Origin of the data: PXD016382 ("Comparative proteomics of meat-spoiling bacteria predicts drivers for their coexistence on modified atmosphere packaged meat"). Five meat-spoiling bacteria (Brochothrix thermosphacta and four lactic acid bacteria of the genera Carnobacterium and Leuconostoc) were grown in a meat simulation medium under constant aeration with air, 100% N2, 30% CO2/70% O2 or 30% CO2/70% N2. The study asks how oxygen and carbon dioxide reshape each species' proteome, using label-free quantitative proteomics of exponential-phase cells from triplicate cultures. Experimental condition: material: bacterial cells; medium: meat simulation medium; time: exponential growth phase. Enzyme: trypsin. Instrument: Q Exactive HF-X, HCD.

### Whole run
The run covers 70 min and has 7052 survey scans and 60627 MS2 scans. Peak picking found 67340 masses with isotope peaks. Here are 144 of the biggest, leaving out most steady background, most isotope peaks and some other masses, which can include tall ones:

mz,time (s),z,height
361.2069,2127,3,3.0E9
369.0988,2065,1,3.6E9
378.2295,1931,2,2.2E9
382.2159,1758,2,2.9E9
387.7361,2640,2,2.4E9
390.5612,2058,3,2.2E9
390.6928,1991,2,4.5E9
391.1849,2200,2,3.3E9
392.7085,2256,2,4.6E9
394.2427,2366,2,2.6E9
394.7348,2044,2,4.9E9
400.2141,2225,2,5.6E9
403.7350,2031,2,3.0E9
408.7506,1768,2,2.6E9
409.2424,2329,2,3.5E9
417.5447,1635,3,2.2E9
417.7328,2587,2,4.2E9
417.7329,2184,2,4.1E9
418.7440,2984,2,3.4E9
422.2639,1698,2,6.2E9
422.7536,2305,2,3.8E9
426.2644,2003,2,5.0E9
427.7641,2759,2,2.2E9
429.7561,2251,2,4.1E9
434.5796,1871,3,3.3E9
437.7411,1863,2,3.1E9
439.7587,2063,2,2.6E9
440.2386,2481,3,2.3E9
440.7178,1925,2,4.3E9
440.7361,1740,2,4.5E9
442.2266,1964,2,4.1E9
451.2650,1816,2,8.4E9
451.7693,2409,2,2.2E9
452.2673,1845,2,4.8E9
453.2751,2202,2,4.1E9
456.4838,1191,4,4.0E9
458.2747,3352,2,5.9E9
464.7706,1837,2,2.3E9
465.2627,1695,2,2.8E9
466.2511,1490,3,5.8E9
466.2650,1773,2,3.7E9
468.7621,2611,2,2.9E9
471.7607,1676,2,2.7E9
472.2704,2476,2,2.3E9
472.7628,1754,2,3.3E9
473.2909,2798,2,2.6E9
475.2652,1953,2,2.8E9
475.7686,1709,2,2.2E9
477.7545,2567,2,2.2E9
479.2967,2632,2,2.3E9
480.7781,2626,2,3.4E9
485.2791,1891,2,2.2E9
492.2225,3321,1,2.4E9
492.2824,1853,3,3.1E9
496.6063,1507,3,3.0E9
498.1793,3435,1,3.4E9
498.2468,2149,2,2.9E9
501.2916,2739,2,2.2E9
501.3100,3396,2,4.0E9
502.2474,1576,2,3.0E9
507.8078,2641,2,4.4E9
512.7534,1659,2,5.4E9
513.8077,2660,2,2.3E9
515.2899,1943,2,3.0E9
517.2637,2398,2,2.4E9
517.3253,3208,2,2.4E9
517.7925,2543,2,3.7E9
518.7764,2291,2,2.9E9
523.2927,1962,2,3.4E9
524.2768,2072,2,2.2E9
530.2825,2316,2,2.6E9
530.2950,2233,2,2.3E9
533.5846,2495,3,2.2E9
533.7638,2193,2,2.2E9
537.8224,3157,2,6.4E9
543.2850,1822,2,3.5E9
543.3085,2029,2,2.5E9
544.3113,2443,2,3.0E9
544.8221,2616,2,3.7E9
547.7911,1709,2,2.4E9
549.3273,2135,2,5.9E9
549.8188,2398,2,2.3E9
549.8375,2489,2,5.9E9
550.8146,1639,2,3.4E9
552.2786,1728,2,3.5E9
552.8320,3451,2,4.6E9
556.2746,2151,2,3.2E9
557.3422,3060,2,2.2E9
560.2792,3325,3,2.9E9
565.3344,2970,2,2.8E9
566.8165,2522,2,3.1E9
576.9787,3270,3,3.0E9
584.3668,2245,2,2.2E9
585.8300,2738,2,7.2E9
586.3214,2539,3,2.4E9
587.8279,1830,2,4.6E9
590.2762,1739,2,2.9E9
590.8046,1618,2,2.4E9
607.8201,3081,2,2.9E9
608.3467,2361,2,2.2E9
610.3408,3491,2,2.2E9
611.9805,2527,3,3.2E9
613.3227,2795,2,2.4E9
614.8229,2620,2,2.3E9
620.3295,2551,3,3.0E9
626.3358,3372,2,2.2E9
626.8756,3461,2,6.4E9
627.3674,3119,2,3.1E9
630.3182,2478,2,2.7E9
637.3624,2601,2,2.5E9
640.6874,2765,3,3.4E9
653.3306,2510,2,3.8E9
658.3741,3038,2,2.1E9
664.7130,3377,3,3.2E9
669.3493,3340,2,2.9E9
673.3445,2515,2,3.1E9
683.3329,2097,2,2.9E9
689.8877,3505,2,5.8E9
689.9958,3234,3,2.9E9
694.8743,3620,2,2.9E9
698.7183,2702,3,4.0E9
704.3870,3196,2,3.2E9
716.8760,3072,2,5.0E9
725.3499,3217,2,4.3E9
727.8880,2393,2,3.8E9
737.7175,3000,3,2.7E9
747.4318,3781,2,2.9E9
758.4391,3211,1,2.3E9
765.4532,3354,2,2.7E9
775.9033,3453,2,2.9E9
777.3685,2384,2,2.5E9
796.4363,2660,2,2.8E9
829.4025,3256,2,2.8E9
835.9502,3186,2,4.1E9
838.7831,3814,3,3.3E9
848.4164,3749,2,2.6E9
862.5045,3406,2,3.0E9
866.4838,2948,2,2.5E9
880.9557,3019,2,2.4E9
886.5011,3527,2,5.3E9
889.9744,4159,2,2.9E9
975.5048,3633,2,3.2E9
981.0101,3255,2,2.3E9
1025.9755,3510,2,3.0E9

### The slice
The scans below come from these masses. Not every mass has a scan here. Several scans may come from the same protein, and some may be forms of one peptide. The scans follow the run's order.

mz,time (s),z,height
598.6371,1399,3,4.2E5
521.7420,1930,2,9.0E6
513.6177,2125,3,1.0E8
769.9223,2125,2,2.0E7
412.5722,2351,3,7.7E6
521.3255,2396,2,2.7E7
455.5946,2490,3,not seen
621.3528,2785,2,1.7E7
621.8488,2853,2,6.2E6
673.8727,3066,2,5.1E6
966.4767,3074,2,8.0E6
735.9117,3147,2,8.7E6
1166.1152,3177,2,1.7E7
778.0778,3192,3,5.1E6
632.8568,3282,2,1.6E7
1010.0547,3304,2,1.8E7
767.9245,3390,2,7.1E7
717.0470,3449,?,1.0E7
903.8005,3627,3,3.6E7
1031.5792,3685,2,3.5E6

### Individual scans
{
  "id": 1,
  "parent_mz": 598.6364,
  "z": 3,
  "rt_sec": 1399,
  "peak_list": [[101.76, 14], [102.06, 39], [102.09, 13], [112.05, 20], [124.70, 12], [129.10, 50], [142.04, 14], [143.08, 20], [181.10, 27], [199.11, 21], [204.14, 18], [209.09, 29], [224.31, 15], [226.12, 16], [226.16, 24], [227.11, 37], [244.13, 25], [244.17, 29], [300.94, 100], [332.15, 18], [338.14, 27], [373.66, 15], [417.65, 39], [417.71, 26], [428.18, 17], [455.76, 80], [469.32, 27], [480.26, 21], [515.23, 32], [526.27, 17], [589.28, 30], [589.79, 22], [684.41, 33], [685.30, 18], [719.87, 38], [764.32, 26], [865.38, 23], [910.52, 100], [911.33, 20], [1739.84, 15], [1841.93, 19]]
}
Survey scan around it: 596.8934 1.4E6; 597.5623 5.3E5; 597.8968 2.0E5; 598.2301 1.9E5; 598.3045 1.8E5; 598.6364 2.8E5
Sequences that fit:
1. QPEPENSTPESQPKPK isolated at M+1 (90%)
Protein: DNA-binding protein (KIJ07_04650, A0ABS7V3P8)
What each peak is:
mz,ion
244.17,y2
469.32,y4
684.41,y6
910.52,y8
455.76,y8^2+
719.87,y13^2+
226.12,b2
129.10,y1-H2O
226.16,y2-H2O
209.09,b2-NH3
338.14,b3-NH3
764.32,b7-H2O
865.38,b8-H2O
428.18,int(PENS)
102.06,E immonium

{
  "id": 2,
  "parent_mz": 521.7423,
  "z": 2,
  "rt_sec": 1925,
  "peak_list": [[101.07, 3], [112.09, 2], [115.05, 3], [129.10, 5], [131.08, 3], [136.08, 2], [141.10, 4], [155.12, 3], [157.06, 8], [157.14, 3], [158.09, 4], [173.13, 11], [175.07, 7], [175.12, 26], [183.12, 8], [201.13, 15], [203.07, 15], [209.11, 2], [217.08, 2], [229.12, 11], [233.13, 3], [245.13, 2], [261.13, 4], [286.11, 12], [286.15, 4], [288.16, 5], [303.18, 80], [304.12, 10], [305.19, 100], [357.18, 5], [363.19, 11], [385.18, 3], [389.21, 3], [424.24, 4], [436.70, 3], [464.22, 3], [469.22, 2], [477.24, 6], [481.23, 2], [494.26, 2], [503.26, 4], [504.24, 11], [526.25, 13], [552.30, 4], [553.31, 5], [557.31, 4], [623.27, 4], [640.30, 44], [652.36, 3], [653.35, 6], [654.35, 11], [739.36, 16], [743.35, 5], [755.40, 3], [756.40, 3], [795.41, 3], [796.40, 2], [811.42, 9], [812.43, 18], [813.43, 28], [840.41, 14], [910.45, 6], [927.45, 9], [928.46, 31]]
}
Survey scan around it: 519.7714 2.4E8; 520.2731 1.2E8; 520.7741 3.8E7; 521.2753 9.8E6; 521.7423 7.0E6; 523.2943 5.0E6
Sequences that fit:
1. SDTVNYGMR (99%)
Protein: Alpha/beta hydrolase (KII88_07200, A0AB35G0X3)
What each peak is:
mz,ion
175.12,y1
363.19,y3
526.25,y4
640.30,y5
739.36,y6
840.41,y7
203.07,b2
158.09,y1-NH3
623.27,y5-NH3
469.22,y8-H2O^2+
286.11,b3-H2O
385.18,b4-H2O
175.07,a2
112.09,R-NH3 immonium
136.08,Y immonium

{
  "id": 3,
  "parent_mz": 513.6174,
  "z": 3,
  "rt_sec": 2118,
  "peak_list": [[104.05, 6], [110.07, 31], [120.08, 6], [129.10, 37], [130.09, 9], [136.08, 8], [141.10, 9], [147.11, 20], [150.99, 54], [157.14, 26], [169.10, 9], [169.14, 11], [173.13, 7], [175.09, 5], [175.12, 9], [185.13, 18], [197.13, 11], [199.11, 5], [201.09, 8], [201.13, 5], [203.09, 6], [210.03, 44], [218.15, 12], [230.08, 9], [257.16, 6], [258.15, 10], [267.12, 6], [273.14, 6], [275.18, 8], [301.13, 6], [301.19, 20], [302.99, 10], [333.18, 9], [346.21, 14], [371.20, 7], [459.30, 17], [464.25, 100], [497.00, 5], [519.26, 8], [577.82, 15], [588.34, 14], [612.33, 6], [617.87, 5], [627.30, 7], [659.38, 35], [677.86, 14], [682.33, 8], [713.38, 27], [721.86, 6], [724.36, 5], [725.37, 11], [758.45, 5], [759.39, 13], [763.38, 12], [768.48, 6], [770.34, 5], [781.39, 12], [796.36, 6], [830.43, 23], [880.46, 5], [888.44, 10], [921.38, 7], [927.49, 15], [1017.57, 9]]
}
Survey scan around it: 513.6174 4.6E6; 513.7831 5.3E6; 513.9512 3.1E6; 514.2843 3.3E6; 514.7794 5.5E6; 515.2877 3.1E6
Sequences that fit:
1. LAAEHGTTVAELAQK (99%)
Protein: LysM peptidoglycan-binding domain-containing protein (KII88_01485, A0AB35FXG4)
What each peak is:
mz,ion
147.11,y1
275.18,y2
346.21,y3
459.30,y4
588.34,y5
659.38,y6
758.45,y7
1017.57,y10
577.82,y11^2+
677.86,y13^2+
713.38,y14^2+
185.13,b2
781.39,b8
880.46,b9
129.10,y1-H2O
130.09,y1-NH3
257.16,y2-H2O
258.15,y2-NH3
763.38,b8-H2O
157.14,a2
110.07,H immonium

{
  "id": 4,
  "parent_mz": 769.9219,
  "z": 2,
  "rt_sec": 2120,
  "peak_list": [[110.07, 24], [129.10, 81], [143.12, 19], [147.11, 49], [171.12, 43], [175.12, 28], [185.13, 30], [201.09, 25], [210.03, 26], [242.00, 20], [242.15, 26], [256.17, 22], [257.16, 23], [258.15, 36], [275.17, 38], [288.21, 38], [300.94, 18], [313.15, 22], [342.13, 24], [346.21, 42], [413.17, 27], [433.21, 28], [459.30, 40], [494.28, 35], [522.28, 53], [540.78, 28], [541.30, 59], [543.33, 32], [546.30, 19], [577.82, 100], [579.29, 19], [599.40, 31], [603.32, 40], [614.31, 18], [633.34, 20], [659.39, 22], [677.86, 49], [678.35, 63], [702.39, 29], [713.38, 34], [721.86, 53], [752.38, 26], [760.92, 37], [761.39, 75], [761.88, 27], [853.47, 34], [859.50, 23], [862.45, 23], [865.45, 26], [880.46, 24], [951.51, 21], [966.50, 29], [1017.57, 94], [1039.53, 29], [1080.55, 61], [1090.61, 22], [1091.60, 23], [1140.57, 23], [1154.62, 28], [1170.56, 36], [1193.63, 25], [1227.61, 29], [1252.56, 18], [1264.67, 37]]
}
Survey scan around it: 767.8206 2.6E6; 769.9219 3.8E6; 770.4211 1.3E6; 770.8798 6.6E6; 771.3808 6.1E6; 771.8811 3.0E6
The same neutral mass as scan 3, in a different charge state and at about the same time. Recurring here: that scan's y2, y3, y4, y6, y10, y11^2+, y13^2+ and y14^2+.
Sequences that fit:
1. LAAEHGTTVAELAQK (99%)
Protein: LysM peptidoglycan-binding domain-containing protein (KII88_01485, A0AB35FXG4)
What each peak is:
mz,ion
147.11,y1
275.17,y2
346.21,y3
459.30,y4
659.39,y6
859.50,y8
1017.57,y10
1154.62,y11
577.82,y11^2+
677.86,y13^2+
713.38,y14^2+
185.13,b2
256.17,b3
522.28,b5
579.29,b6
880.46,b9
951.51,b10
1080.55,b11
540.78,b11^2+
1193.63,b12
1264.67,b13
129.10,y1-H2O
257.16,y2-H2O
258.15,y2-NH3
633.34,y12-H2O^2+
862.45,b9-H2O
494.28,a5
760.92,p-H2O^2+
201.09,int(AE)
110.07,H immonium
Looks chimeric with: VAAEGM[Oxidation]TYVAVDGNK (2+, m/z 770.88): b2 171.12, b3 242.15, y4 433.21, y6 603.32, y7 702.39, y8 865.45, y9 966.50, y11 1170.56

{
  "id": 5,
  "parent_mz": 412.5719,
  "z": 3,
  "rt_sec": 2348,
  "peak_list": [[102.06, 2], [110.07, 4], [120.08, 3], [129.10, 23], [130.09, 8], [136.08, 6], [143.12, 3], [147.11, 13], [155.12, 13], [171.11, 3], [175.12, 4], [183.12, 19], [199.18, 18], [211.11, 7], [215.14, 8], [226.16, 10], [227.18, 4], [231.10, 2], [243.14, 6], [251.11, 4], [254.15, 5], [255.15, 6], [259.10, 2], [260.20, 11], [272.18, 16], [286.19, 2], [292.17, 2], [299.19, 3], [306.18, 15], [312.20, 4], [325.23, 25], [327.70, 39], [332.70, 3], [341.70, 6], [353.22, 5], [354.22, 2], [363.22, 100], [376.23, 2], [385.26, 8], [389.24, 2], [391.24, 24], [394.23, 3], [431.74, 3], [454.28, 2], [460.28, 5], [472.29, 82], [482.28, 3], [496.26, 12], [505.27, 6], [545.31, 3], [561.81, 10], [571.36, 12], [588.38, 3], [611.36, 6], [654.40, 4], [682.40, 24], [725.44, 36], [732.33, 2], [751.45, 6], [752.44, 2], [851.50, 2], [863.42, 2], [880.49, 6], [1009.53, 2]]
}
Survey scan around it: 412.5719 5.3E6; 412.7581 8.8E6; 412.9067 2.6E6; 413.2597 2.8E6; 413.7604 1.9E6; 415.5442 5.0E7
Sequences that fit:
1. LLEEYKAEIK (99%)
Protein: DNA-binding protein (KIJ07_04650, A0ABS7V3P8)
What each peak is:
mz,ion
147.11,y1
260.20,y2
389.24,y3
460.28,y4
588.38,y5
751.45,y6
376.23,y6^2+
880.49,y7
1009.53,y8
505.27,y8^2+
561.81,y9^2+
227.18,b2
129.10,y1-H2O
130.09,y1-NH3
431.74,y7-H2O^2+
496.26,y8-H2O^2+
199.18,a2
102.06,E immonium
136.08,Y immonium

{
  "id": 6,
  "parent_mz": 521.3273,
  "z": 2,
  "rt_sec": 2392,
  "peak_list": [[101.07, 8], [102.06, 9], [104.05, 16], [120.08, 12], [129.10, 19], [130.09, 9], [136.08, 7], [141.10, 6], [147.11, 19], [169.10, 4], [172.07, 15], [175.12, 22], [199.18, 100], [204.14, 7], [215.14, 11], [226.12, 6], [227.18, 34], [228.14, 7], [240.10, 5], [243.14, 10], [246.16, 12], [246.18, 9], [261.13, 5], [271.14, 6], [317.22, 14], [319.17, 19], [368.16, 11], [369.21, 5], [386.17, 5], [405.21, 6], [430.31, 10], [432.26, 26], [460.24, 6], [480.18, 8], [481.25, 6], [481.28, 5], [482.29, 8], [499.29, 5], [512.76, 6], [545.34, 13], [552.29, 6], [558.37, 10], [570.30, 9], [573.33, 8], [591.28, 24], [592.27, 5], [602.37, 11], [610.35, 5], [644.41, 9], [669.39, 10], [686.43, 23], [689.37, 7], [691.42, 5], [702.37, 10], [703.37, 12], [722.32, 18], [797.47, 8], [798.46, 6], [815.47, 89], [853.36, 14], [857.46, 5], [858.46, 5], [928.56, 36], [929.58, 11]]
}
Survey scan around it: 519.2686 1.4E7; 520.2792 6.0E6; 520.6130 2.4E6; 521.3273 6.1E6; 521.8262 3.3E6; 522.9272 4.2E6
Sequences that fit:
1. ILEQQLAVK (99%)
Protein: DNA-binding protein (KIJ07_04650, A0ABS7V3P8)
What each peak is:
mz,ion
147.11,y1
246.18,y2
317.22,y3
430.31,y4
558.37,y5
686.43,y6
815.47,y7
928.56,y8
227.18,b2
129.10,y1-H2O
130.09,y1-NH3
797.47,y7-H2O
199.18,a2
215.14,int(LE-CO)
243.14,int(LE)
368.16,int(EQQ-H2O)
386.17,int(EQQ)
101.07,Q immonium
102.06,E immonium
Looks chimeric with: RMTALEPASLQDAR (3+, m/z 520.28): y1 175.12, y2 246.16, b4 460.24, y6 689.37, b6 702.37, y8 857.46

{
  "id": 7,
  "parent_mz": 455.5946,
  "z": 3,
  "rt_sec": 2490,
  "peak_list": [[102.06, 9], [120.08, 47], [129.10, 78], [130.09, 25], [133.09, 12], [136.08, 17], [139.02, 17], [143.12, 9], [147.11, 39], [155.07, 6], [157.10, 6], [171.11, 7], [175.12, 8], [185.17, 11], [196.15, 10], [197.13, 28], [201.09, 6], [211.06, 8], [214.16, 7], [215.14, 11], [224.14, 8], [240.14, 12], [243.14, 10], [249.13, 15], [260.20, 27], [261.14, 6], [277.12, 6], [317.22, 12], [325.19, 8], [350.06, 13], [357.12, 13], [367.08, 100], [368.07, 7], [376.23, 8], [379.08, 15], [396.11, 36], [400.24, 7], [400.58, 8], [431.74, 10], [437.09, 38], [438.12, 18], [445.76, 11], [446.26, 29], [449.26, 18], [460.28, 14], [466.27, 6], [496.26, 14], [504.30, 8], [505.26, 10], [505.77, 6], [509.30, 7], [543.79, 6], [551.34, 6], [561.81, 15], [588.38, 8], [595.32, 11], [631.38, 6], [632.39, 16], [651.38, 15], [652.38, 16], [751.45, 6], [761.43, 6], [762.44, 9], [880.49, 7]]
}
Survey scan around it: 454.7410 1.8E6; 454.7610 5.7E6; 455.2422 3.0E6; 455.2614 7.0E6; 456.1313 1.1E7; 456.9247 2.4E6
Sequences that fit:
1. QLLEEYKAEIK isolated at M+1 (99%)
Protein: DNA-binding protein (KIJ07_04650, A0ABS7V3P8)
What each peak is:
mz,ion
147.11,y1
260.20,y2
460.28,y4
588.38,y5
751.45,y6
376.23,y6^2+
880.49,y7
561.81,y9^2+
129.10,y1-H2O
130.09,y1-NH3
431.74,y7-H2O^2+
496.26,y8-H2O^2+
224.14,b2-H2O
466.27,b4-H2O
595.32,b5-H2O
543.79,b9-H2O^2+
214.16,a2
449.26,p-H2O^3+
102.06,E immonium
136.08,Y immonium

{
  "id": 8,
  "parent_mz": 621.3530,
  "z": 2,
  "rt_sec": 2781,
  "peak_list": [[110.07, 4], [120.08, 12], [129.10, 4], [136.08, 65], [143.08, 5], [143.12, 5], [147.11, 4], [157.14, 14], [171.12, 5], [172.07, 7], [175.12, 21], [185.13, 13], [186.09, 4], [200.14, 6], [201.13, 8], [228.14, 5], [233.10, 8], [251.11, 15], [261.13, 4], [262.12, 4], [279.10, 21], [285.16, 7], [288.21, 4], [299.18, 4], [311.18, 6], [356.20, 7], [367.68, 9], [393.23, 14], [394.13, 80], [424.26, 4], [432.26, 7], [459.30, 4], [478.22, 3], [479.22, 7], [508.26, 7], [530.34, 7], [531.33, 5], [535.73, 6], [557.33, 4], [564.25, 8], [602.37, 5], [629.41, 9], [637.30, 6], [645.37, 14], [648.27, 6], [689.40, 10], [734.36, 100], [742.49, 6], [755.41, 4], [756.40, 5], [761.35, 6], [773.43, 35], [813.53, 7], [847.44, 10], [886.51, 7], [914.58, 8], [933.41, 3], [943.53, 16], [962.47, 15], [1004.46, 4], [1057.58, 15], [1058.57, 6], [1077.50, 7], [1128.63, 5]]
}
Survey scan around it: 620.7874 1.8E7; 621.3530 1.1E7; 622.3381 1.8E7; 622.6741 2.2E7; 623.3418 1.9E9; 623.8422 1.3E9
Sequences that fit:
1. LANGIQDELIR (99%)
Protein: Aminotransferase class V-fold PLP-dependent enzyme (KIJ07_00795, A0ABS7V1W0)
What each peak is:
mz,ion
175.12,y1
288.21,y2
530.34,y4
645.37,y5
773.43,y6
886.51,y7
943.53,y8
1057.58,y9
185.13,b2
299.18,b3
356.20,b4
755.41,y6-H2O
756.40,y6-NH3
157.14,a2
285.16,int(NGI)
Looks chimeric with: YDDLPEDAFR (2+, m/z 620.78): b2 279.10, y3 393.23, b3 394.13, y4 508.26, y5 637.30, y6 734.36, y7 847.44, y8 962.47, y9 1077.50

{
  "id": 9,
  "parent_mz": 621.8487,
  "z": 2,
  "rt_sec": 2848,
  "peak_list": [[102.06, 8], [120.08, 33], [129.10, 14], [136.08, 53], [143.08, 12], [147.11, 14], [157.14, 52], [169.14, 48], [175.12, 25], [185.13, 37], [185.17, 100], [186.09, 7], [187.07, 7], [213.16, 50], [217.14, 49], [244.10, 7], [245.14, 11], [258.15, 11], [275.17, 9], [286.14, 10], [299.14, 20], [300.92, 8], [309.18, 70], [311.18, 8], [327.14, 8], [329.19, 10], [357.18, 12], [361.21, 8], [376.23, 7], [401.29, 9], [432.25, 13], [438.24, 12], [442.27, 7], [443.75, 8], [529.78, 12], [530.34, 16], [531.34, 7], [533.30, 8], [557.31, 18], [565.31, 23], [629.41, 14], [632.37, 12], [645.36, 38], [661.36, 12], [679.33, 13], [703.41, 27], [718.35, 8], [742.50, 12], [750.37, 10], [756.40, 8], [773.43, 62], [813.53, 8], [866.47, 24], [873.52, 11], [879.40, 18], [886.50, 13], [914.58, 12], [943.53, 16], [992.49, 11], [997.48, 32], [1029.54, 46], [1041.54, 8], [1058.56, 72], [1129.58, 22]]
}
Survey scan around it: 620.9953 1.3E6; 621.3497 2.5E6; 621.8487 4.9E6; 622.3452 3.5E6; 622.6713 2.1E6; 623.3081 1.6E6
Compared with scan 8, the neutral mass is about 0.99 Da heavier. Shared peaks include scan 8's b2, y1, y5, y6 and y8. Moved by the same mass: that scan's b4 to 357.18, y9 to 1058.56.
Sequences that fit:
1. LAN[Deamidated]GIQDELIR (99%)
Protein: Aminotransferase class V-fold PLP-dependent enzyme (KIJ07_00795, A0ABS7V1W0)
What each peak is:
mz,ion
175.12,y1
401.29,y3
645.36,y5
773.43,y6
443.75,y7^2+
943.53,y8
1058.56,y9
529.78,y9^2+
565.31,y10^2+
185.13,b2
357.18,b4
756.40,y6-NH3
1041.54,y9-NH3
157.14,a2
329.19,a4
244.10,int(AN[Deamidated]G)
286.14,int(N[Deamidated]GI)
102.06,E immonium

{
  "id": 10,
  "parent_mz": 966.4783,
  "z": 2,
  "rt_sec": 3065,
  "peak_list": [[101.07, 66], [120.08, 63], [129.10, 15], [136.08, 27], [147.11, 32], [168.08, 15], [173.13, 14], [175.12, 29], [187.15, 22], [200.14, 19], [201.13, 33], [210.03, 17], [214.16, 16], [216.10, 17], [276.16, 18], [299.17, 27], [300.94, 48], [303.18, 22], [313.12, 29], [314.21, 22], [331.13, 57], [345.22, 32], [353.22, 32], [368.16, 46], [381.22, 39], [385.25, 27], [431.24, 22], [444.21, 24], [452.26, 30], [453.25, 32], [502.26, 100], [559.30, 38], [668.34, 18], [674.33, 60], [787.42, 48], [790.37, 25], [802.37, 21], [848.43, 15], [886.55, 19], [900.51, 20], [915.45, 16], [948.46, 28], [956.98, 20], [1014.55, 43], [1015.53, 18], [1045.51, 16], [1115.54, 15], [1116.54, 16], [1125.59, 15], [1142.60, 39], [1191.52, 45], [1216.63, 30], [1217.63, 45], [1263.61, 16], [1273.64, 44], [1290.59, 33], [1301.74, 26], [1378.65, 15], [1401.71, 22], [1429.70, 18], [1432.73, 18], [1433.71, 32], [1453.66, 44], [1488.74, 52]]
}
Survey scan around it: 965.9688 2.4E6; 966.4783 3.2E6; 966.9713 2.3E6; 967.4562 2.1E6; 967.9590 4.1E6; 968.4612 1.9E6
Sequences that fit:
1. DSQISQMQNLLDQQQR (99%)
Protein: DNA-binding protein (KIJ07_04650, A0ABS7V3P8)
What each peak is:
mz,ion
175.12,y1
303.18,y2
431.24,y3
559.30,y4
674.33,y5
787.42,y6
900.51,y7
1014.55,y8
1142.60,y9
1273.64,y10
1401.71,y11
1488.74,y12
331.13,b3
444.21,b4
1125.59,y9-NH3
313.12,b3-H2O
101.07,Q immonium

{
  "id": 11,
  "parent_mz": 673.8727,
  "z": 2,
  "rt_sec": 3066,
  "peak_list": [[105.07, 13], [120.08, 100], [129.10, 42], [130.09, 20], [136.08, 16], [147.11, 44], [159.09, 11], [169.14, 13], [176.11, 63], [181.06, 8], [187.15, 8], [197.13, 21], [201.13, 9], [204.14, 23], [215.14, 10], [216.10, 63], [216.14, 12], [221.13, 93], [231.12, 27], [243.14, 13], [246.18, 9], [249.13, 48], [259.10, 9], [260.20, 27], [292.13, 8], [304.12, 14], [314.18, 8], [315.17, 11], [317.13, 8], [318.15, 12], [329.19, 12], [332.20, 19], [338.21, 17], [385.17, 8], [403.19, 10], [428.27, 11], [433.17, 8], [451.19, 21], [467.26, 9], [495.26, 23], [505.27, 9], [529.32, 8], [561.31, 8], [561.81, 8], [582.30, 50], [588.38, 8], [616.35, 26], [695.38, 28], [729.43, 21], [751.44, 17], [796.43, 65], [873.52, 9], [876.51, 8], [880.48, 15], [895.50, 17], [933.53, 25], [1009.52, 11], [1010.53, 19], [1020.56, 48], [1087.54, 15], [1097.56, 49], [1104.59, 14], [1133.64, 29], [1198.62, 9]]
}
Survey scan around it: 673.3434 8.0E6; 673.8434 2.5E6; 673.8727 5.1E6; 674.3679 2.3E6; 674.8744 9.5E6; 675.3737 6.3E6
Relative to scan 5, the neutral mass is about 111.04 Da heavier. Recurring here: that scan's y1, y2, y5, y6, y7, y8, y8^2+ and y9^2+. Moved by the same mass: scan 5's b2 to 338.21 (b3 here).
Sequences that fit:
1. [Gln->pyro-Glu]-QLLEEYKAEIK (99%)
Protein: DNA-binding protein (KIJ07_04650, A0ABS7V3P8)
What each peak is:
mz,ion
147.11,y1
260.20,y2
588.38,y5
751.44,y6
880.48,y7
1009.52,y8
505.27,y8^2+
561.81,y9^2+
338.21,b3
467.26,b4
1087.54,b9
129.10,y1-H2O
130.09,y1-NH3
197.13,a2
136.08,Y immonium
Looks chimeric with: FTSDVTLSYQGK (2+, m/z 673.34): y2 204.14, b2 249.13, y3 332.20, b4 451.19, y4 495.26, y5 582.30, y6 695.38, y7 796.43, y8 895.50, y9 1010.53, y10 1097.56, y11 1198.62

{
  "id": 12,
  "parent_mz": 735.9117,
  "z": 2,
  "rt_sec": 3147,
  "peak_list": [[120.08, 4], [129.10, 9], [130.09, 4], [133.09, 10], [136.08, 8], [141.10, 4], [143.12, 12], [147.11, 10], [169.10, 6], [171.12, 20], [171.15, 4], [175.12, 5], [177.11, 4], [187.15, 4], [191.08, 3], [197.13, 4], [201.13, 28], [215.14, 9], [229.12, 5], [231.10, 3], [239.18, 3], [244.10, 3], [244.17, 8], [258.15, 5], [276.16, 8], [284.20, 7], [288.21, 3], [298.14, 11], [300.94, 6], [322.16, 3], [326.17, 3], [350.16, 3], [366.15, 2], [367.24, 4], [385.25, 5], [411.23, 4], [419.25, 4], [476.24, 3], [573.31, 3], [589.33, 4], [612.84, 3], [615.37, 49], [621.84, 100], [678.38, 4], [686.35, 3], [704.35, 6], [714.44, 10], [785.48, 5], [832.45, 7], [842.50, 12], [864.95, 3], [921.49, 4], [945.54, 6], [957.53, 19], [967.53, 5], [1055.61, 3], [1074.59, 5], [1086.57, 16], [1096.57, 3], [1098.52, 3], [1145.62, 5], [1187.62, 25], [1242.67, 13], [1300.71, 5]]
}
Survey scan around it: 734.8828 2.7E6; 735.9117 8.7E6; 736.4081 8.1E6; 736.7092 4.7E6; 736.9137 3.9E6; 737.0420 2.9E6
Sequences that fit:
1. AVITEDQVPVMLR (99%)
Protein: Alpha/beta hydrolase (KII88_07200, A0AB35G0X3)
What each peak is:
mz,ion
175.12,y1
288.21,y2
419.25,y3
615.37,y5
714.44,y6
842.50,y7
957.53,y8
1086.57,y9
1187.62,y10
1300.71,y11
171.12,b2
284.20,b3
385.25,b4
367.24,b4-H2O
143.12,a2
Looks chimeric with: DIPAELKDLAEEK (2+, m/z 735.90): y1 147.11, b2 229.12, y2 276.16, b3 326.17, y4 476.24, y5 589.33, y6 704.35, y7 832.45, y8 945.54, y9 1074.59, y10 1145.62, y11 1242.67

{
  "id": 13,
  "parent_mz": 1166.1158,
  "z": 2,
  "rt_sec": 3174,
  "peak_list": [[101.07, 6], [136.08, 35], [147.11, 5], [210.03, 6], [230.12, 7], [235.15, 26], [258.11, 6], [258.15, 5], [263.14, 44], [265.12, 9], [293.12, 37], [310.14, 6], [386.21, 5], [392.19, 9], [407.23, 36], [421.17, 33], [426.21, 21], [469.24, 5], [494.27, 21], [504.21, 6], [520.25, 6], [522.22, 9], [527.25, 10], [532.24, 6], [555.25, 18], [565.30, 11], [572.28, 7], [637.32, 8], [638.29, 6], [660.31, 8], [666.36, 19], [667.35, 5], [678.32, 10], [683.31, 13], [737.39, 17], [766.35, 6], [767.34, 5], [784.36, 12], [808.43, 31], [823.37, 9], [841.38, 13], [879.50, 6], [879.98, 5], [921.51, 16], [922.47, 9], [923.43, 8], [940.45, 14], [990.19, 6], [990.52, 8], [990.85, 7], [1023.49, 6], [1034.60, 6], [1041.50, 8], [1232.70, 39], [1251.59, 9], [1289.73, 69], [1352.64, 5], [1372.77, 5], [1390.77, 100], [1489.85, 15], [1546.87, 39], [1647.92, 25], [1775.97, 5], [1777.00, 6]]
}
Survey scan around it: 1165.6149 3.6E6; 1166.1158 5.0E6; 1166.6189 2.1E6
Sequences that fit: none found

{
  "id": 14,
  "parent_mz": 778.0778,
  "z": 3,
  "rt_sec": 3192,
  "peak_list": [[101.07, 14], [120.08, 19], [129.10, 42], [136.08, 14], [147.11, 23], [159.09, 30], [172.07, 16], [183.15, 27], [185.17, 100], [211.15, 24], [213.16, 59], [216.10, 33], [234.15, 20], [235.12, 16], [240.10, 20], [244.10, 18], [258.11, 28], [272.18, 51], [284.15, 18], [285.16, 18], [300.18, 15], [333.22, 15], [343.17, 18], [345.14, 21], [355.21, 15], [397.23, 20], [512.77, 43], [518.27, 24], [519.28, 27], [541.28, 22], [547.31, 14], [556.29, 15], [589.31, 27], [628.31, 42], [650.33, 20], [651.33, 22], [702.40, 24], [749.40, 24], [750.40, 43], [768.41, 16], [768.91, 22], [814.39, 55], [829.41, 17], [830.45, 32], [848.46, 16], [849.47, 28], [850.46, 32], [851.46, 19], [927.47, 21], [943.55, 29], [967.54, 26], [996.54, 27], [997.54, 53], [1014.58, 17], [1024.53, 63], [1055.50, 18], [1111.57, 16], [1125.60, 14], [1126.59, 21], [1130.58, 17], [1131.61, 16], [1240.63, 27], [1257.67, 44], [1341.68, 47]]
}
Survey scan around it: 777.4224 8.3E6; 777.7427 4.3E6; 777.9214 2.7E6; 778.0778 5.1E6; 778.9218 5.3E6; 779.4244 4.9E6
Sequences that fit:
1. EQVPHLFLAGGASPLWSADHAK isolated at M+1 (90%)
Protein: Alpha/beta hydrolase (KII88_07200, A0AB35G0X3)
What each peak is:
mz,ion
147.11,y1
355.21,y3
541.28,y5
628.31,y6
814.39,y7
927.47,y8
1024.53,y9
512.77,y9^2+
1111.57,y10
556.29,y10^2+
258.11,b2
851.46,b7
129.10,y1-H2O
240.10,b2-H2O
1131.61,b11-H2O
216.10,int(GAS)
397.23,int(PLW)
101.07,Q immonium
120.08,F immonium
159.09,W immonium

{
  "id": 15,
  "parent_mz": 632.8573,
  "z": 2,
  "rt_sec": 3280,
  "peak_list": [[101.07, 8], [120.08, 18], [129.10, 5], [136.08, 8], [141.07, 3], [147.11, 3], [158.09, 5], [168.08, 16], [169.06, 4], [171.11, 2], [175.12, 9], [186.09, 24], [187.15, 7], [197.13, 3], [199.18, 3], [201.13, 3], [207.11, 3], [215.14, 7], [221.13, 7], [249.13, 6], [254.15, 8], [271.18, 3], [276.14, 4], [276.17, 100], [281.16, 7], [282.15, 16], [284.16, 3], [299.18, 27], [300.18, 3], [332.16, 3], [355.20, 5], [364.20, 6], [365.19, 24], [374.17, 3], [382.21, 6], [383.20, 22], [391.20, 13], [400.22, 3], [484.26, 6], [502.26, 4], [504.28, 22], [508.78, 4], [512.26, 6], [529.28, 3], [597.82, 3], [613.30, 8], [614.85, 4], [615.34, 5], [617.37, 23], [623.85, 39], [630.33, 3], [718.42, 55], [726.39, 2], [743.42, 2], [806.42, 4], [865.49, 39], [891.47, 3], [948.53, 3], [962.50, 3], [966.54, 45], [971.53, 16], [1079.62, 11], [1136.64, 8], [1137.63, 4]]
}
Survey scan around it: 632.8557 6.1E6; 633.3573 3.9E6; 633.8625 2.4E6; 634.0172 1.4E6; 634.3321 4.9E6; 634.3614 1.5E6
Sequences that fit:
1. QGLTFTIIDTR (99%)
Protein: Aminotransferase class V-fold PLP-dependent enzyme (KIJ07_00795, A0ABS7V1W0)
What each peak is:
mz,ion
175.12,y1
276.17,y2
391.20,y3
504.28,y4
617.37,y5
718.42,y6
865.49,y7
966.54,y8
1079.62,y9
1136.64,y10
186.09,b2
299.18,b3
400.22,b4
374.17,y3-NH3
300.18,y5-H2O^2+
948.53,y8-H2O
168.08,b2-H2O
169.06,b2-NH3
281.16,b3-H2O
282.15,b3-NH3
382.21,b4-H2O
383.20,b4-NH3
529.28,b5-H2O
630.33,b6-H2O
743.42,b7-H2O
971.53,b9-H2O
101.07,a1
158.09,a2
271.18,a3
623.85,p-H2O^2+
171.11,int(GL)
187.15,int(LT-CO)
197.13,int(LT-H2O)
215.14,int(LT)
221.13,int(TF-CO)
249.13,int(TF)
120.08,F immonium

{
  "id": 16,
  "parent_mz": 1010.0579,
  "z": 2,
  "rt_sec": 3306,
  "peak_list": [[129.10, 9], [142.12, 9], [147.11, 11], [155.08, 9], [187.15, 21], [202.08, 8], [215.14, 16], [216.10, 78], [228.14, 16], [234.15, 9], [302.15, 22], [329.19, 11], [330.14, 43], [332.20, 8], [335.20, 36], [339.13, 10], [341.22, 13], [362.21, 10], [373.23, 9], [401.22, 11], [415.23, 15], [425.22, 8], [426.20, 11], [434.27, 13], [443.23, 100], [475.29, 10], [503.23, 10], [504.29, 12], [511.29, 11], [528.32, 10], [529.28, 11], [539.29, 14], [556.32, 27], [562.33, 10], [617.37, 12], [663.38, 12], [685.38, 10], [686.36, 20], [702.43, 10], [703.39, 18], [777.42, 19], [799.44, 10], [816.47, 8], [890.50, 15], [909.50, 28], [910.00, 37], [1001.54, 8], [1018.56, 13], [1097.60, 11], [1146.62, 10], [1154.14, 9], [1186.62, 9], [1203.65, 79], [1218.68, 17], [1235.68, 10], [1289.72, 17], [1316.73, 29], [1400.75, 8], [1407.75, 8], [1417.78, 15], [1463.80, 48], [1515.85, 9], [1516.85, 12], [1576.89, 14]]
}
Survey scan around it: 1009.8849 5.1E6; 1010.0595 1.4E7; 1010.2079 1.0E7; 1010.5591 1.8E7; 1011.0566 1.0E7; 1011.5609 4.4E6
Sequences that fit:
1. NTNLIFIGQQLNTQVSTK (99%)
Protein: LysM peptidoglycan-binding domain-containing protein (KII88_01485, A0AB35FXG4)
What each peak is:
mz,ion
147.11,y1
335.20,y3
434.27,y4
562.33,y5
663.38,y6
777.42,y7
890.50,y8
1018.56,y9
1146.62,y10
1203.65,y11
1316.73,y12
1463.80,y13
1576.89,y14
216.10,b2
330.14,b3
443.23,b4
556.32,b5
703.39,b6
816.47,b7
129.10,y1-H2O
1186.62,y11-NH3
425.22,b4-H2O
426.20,b4-NH3
539.29,b5-NH3
685.38,b6-H2O
686.36,b6-NH3
799.44,b7-NH3
302.15,a3
415.23,a4
528.32,a5
228.14,int(NL)
329.19,int(TNL)
341.22,int(NLI)

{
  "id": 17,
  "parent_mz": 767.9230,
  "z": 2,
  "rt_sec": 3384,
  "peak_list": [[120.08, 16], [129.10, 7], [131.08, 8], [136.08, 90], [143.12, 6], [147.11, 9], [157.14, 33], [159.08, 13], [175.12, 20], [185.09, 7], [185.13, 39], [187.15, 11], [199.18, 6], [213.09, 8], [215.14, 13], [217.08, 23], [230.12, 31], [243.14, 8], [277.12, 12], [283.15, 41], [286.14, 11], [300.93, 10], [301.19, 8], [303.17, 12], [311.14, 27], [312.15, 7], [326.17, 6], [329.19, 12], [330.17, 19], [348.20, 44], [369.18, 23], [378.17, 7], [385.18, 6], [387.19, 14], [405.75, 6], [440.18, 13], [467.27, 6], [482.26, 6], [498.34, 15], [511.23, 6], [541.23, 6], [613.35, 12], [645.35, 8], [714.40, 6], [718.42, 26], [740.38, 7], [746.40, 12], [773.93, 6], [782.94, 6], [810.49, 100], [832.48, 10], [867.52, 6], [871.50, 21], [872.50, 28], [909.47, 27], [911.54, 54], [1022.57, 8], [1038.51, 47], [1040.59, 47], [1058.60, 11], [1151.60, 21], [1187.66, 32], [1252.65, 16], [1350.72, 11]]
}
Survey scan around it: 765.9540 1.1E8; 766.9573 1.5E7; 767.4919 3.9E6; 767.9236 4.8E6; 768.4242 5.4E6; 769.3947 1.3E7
Sequences that fit:
1. AIYFETPTNPLLR (90%)
Protein: Aminotransferase class V-fold PLP-dependent enzyme (KIJ07_00795, A0ABS7V1W0)
What each peak is:
mz,ion
175.12,y1
498.34,y4
810.49,y7
405.75,y7^2+
911.54,y8
1040.59,y9
1187.66,y10
1350.72,y11
185.13,b2
348.20,b3
1022.57,y9-H2O
157.14,a2
277.12,int(FE)
283.15,int(YF-CO)
311.14,int(YF)
378.17,int(FET)
120.08,F immonium
136.08,Y immonium

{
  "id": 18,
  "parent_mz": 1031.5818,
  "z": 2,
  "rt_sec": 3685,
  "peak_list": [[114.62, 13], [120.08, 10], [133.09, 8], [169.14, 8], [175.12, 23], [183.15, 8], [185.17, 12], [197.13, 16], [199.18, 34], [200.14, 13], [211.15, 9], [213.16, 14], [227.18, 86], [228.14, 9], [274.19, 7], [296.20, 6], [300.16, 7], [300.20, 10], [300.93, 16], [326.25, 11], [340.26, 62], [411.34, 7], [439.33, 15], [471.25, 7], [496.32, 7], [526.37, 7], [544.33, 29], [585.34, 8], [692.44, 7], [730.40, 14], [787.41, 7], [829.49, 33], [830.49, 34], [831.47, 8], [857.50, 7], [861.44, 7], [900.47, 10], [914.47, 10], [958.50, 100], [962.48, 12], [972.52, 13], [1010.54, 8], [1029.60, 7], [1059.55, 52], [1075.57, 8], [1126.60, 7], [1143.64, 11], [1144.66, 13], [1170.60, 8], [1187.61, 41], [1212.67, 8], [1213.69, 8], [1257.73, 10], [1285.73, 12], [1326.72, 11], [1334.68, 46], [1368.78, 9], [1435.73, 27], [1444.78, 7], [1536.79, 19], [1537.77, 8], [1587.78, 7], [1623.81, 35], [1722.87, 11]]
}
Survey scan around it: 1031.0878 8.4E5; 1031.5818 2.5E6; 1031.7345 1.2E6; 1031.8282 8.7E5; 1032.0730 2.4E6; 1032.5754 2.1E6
Sequences that fit:
1. IIIVSTTFQTPMWGNVVR (90%)
Protein: SGNH/GDSL hydrolase family protein (KII88_00800, A0AB35FWZ5)
What each peak is:
mz,ion
175.12,y1
274.19,y2
544.33,y5
861.44,y7
958.50,y8
1059.55,y9
1187.61,y10
1334.68,y11
1435.73,y12
1536.79,y13
1623.81,y14
1722.87,y15
227.18,b2
340.26,b3
439.33,b4
526.37,b5
1170.60,y10-NH3
199.18,a2
411.34,a4
185.17,int(IV-CO)
213.16,int(IV)
300.20,int(IVS)
326.25,int(IIV)
120.08,F immonium

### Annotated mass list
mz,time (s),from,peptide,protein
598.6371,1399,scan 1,QPEPENSTPESQPKPK isolated at M+1,DNA-binding protein (A0ABS7V3P8)
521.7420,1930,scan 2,SDTVNYGMR,Alpha/beta hydrolase (A0AB35G0X3)
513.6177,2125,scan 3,LAAEHGTTVAELAQK,LysM peptidoglycan-binding domain-containing protein (A0AB35FXG4)
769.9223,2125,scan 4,LAAEHGTTVAELAQK,LysM peptidoglycan-binding domain-containing protein (A0AB35FXG4)
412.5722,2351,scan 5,LLEEYKAEIK,DNA-binding protein (A0ABS7V3P8)
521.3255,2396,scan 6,ILEQQLAVK,DNA-binding protein (A0ABS7V3P8)
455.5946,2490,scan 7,QLLEEYKAEIK isolated at M+1,DNA-binding protein (A0ABS7V3P8)
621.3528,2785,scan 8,LANGIQDELIR,Aminotransferase class V-fold PLP-dependent enzyme (A0ABS7V1W0)
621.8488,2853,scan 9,LAN[Deamidated]GIQDELIR,Aminotransferase class V-fold PLP-dependent enzyme (A0ABS7V1W0)
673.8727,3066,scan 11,[Gln->pyro-Glu]-QLLEEYKAEIK,DNA-binding protein (A0ABS7V3P8)
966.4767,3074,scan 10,DSQISQMQNLLDQQQR,DNA-binding protein (A0ABS7V3P8)
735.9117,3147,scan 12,AVITEDQVPVMLR,Alpha/beta hydrolase (A0AB35G0X3)
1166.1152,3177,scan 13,not assigned,-
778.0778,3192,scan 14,EQVPHLFLAGGASPLWSADHAK isolated at M+1,Alpha/beta hydrolase (A0AB35G0X3)
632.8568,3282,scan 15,QGLTFTIIDTR,Aminotransferase class V-fold PLP-dependent enzyme (A0ABS7V1W0)
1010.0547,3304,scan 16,NTNLIFIGQQLNTQVSTK,LysM peptidoglycan-binding domain-containing protein (A0AB35FXG4)
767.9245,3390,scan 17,AIYFETPTNPLLR,Aminotransferase class V-fold PLP-dependent enzyme (A0ABS7V1W0)
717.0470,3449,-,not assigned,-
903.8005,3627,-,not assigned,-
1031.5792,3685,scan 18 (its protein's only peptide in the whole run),IIIVSTTFQTPMWGNVVR,SGNH/GDSL hydrolase family protein (A0AB35FWZ5) (rests on one peptide)

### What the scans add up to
- Scans 1, 5, 6, 7, 10 and 11: 5 peptides of DNA-binding protein (KIJ07_04650, A0ABS7V3P8). These scans cover residues 98-106, 114-129, 136-146 and 168-183 of its 190 residues.
- Scans 2, 12 and 14: 3 peptides of Alpha/beta hydrolase (KII88_07200, A0AB35G0X3). These scans cover residues 61-69, 115-127 and 199-220 of its 260 residues.
- Scans 3, 4 and 16: 2 peptides of LysM peptidoglycan-binding domain-containing protein (KII88_01485, A0AB35FXG4). These scans cover residues 40-54 and 59-76 of its 160 residues.
- Scans 8, 9, 15 and 17: 3 peptides of Aminotransferase class V-fold PLP-dependent enzyme (KIJ07_00795, A0ABS7V1W0). These scans cover residues 111-121, 136-148 and 346-356 of its 380 residues.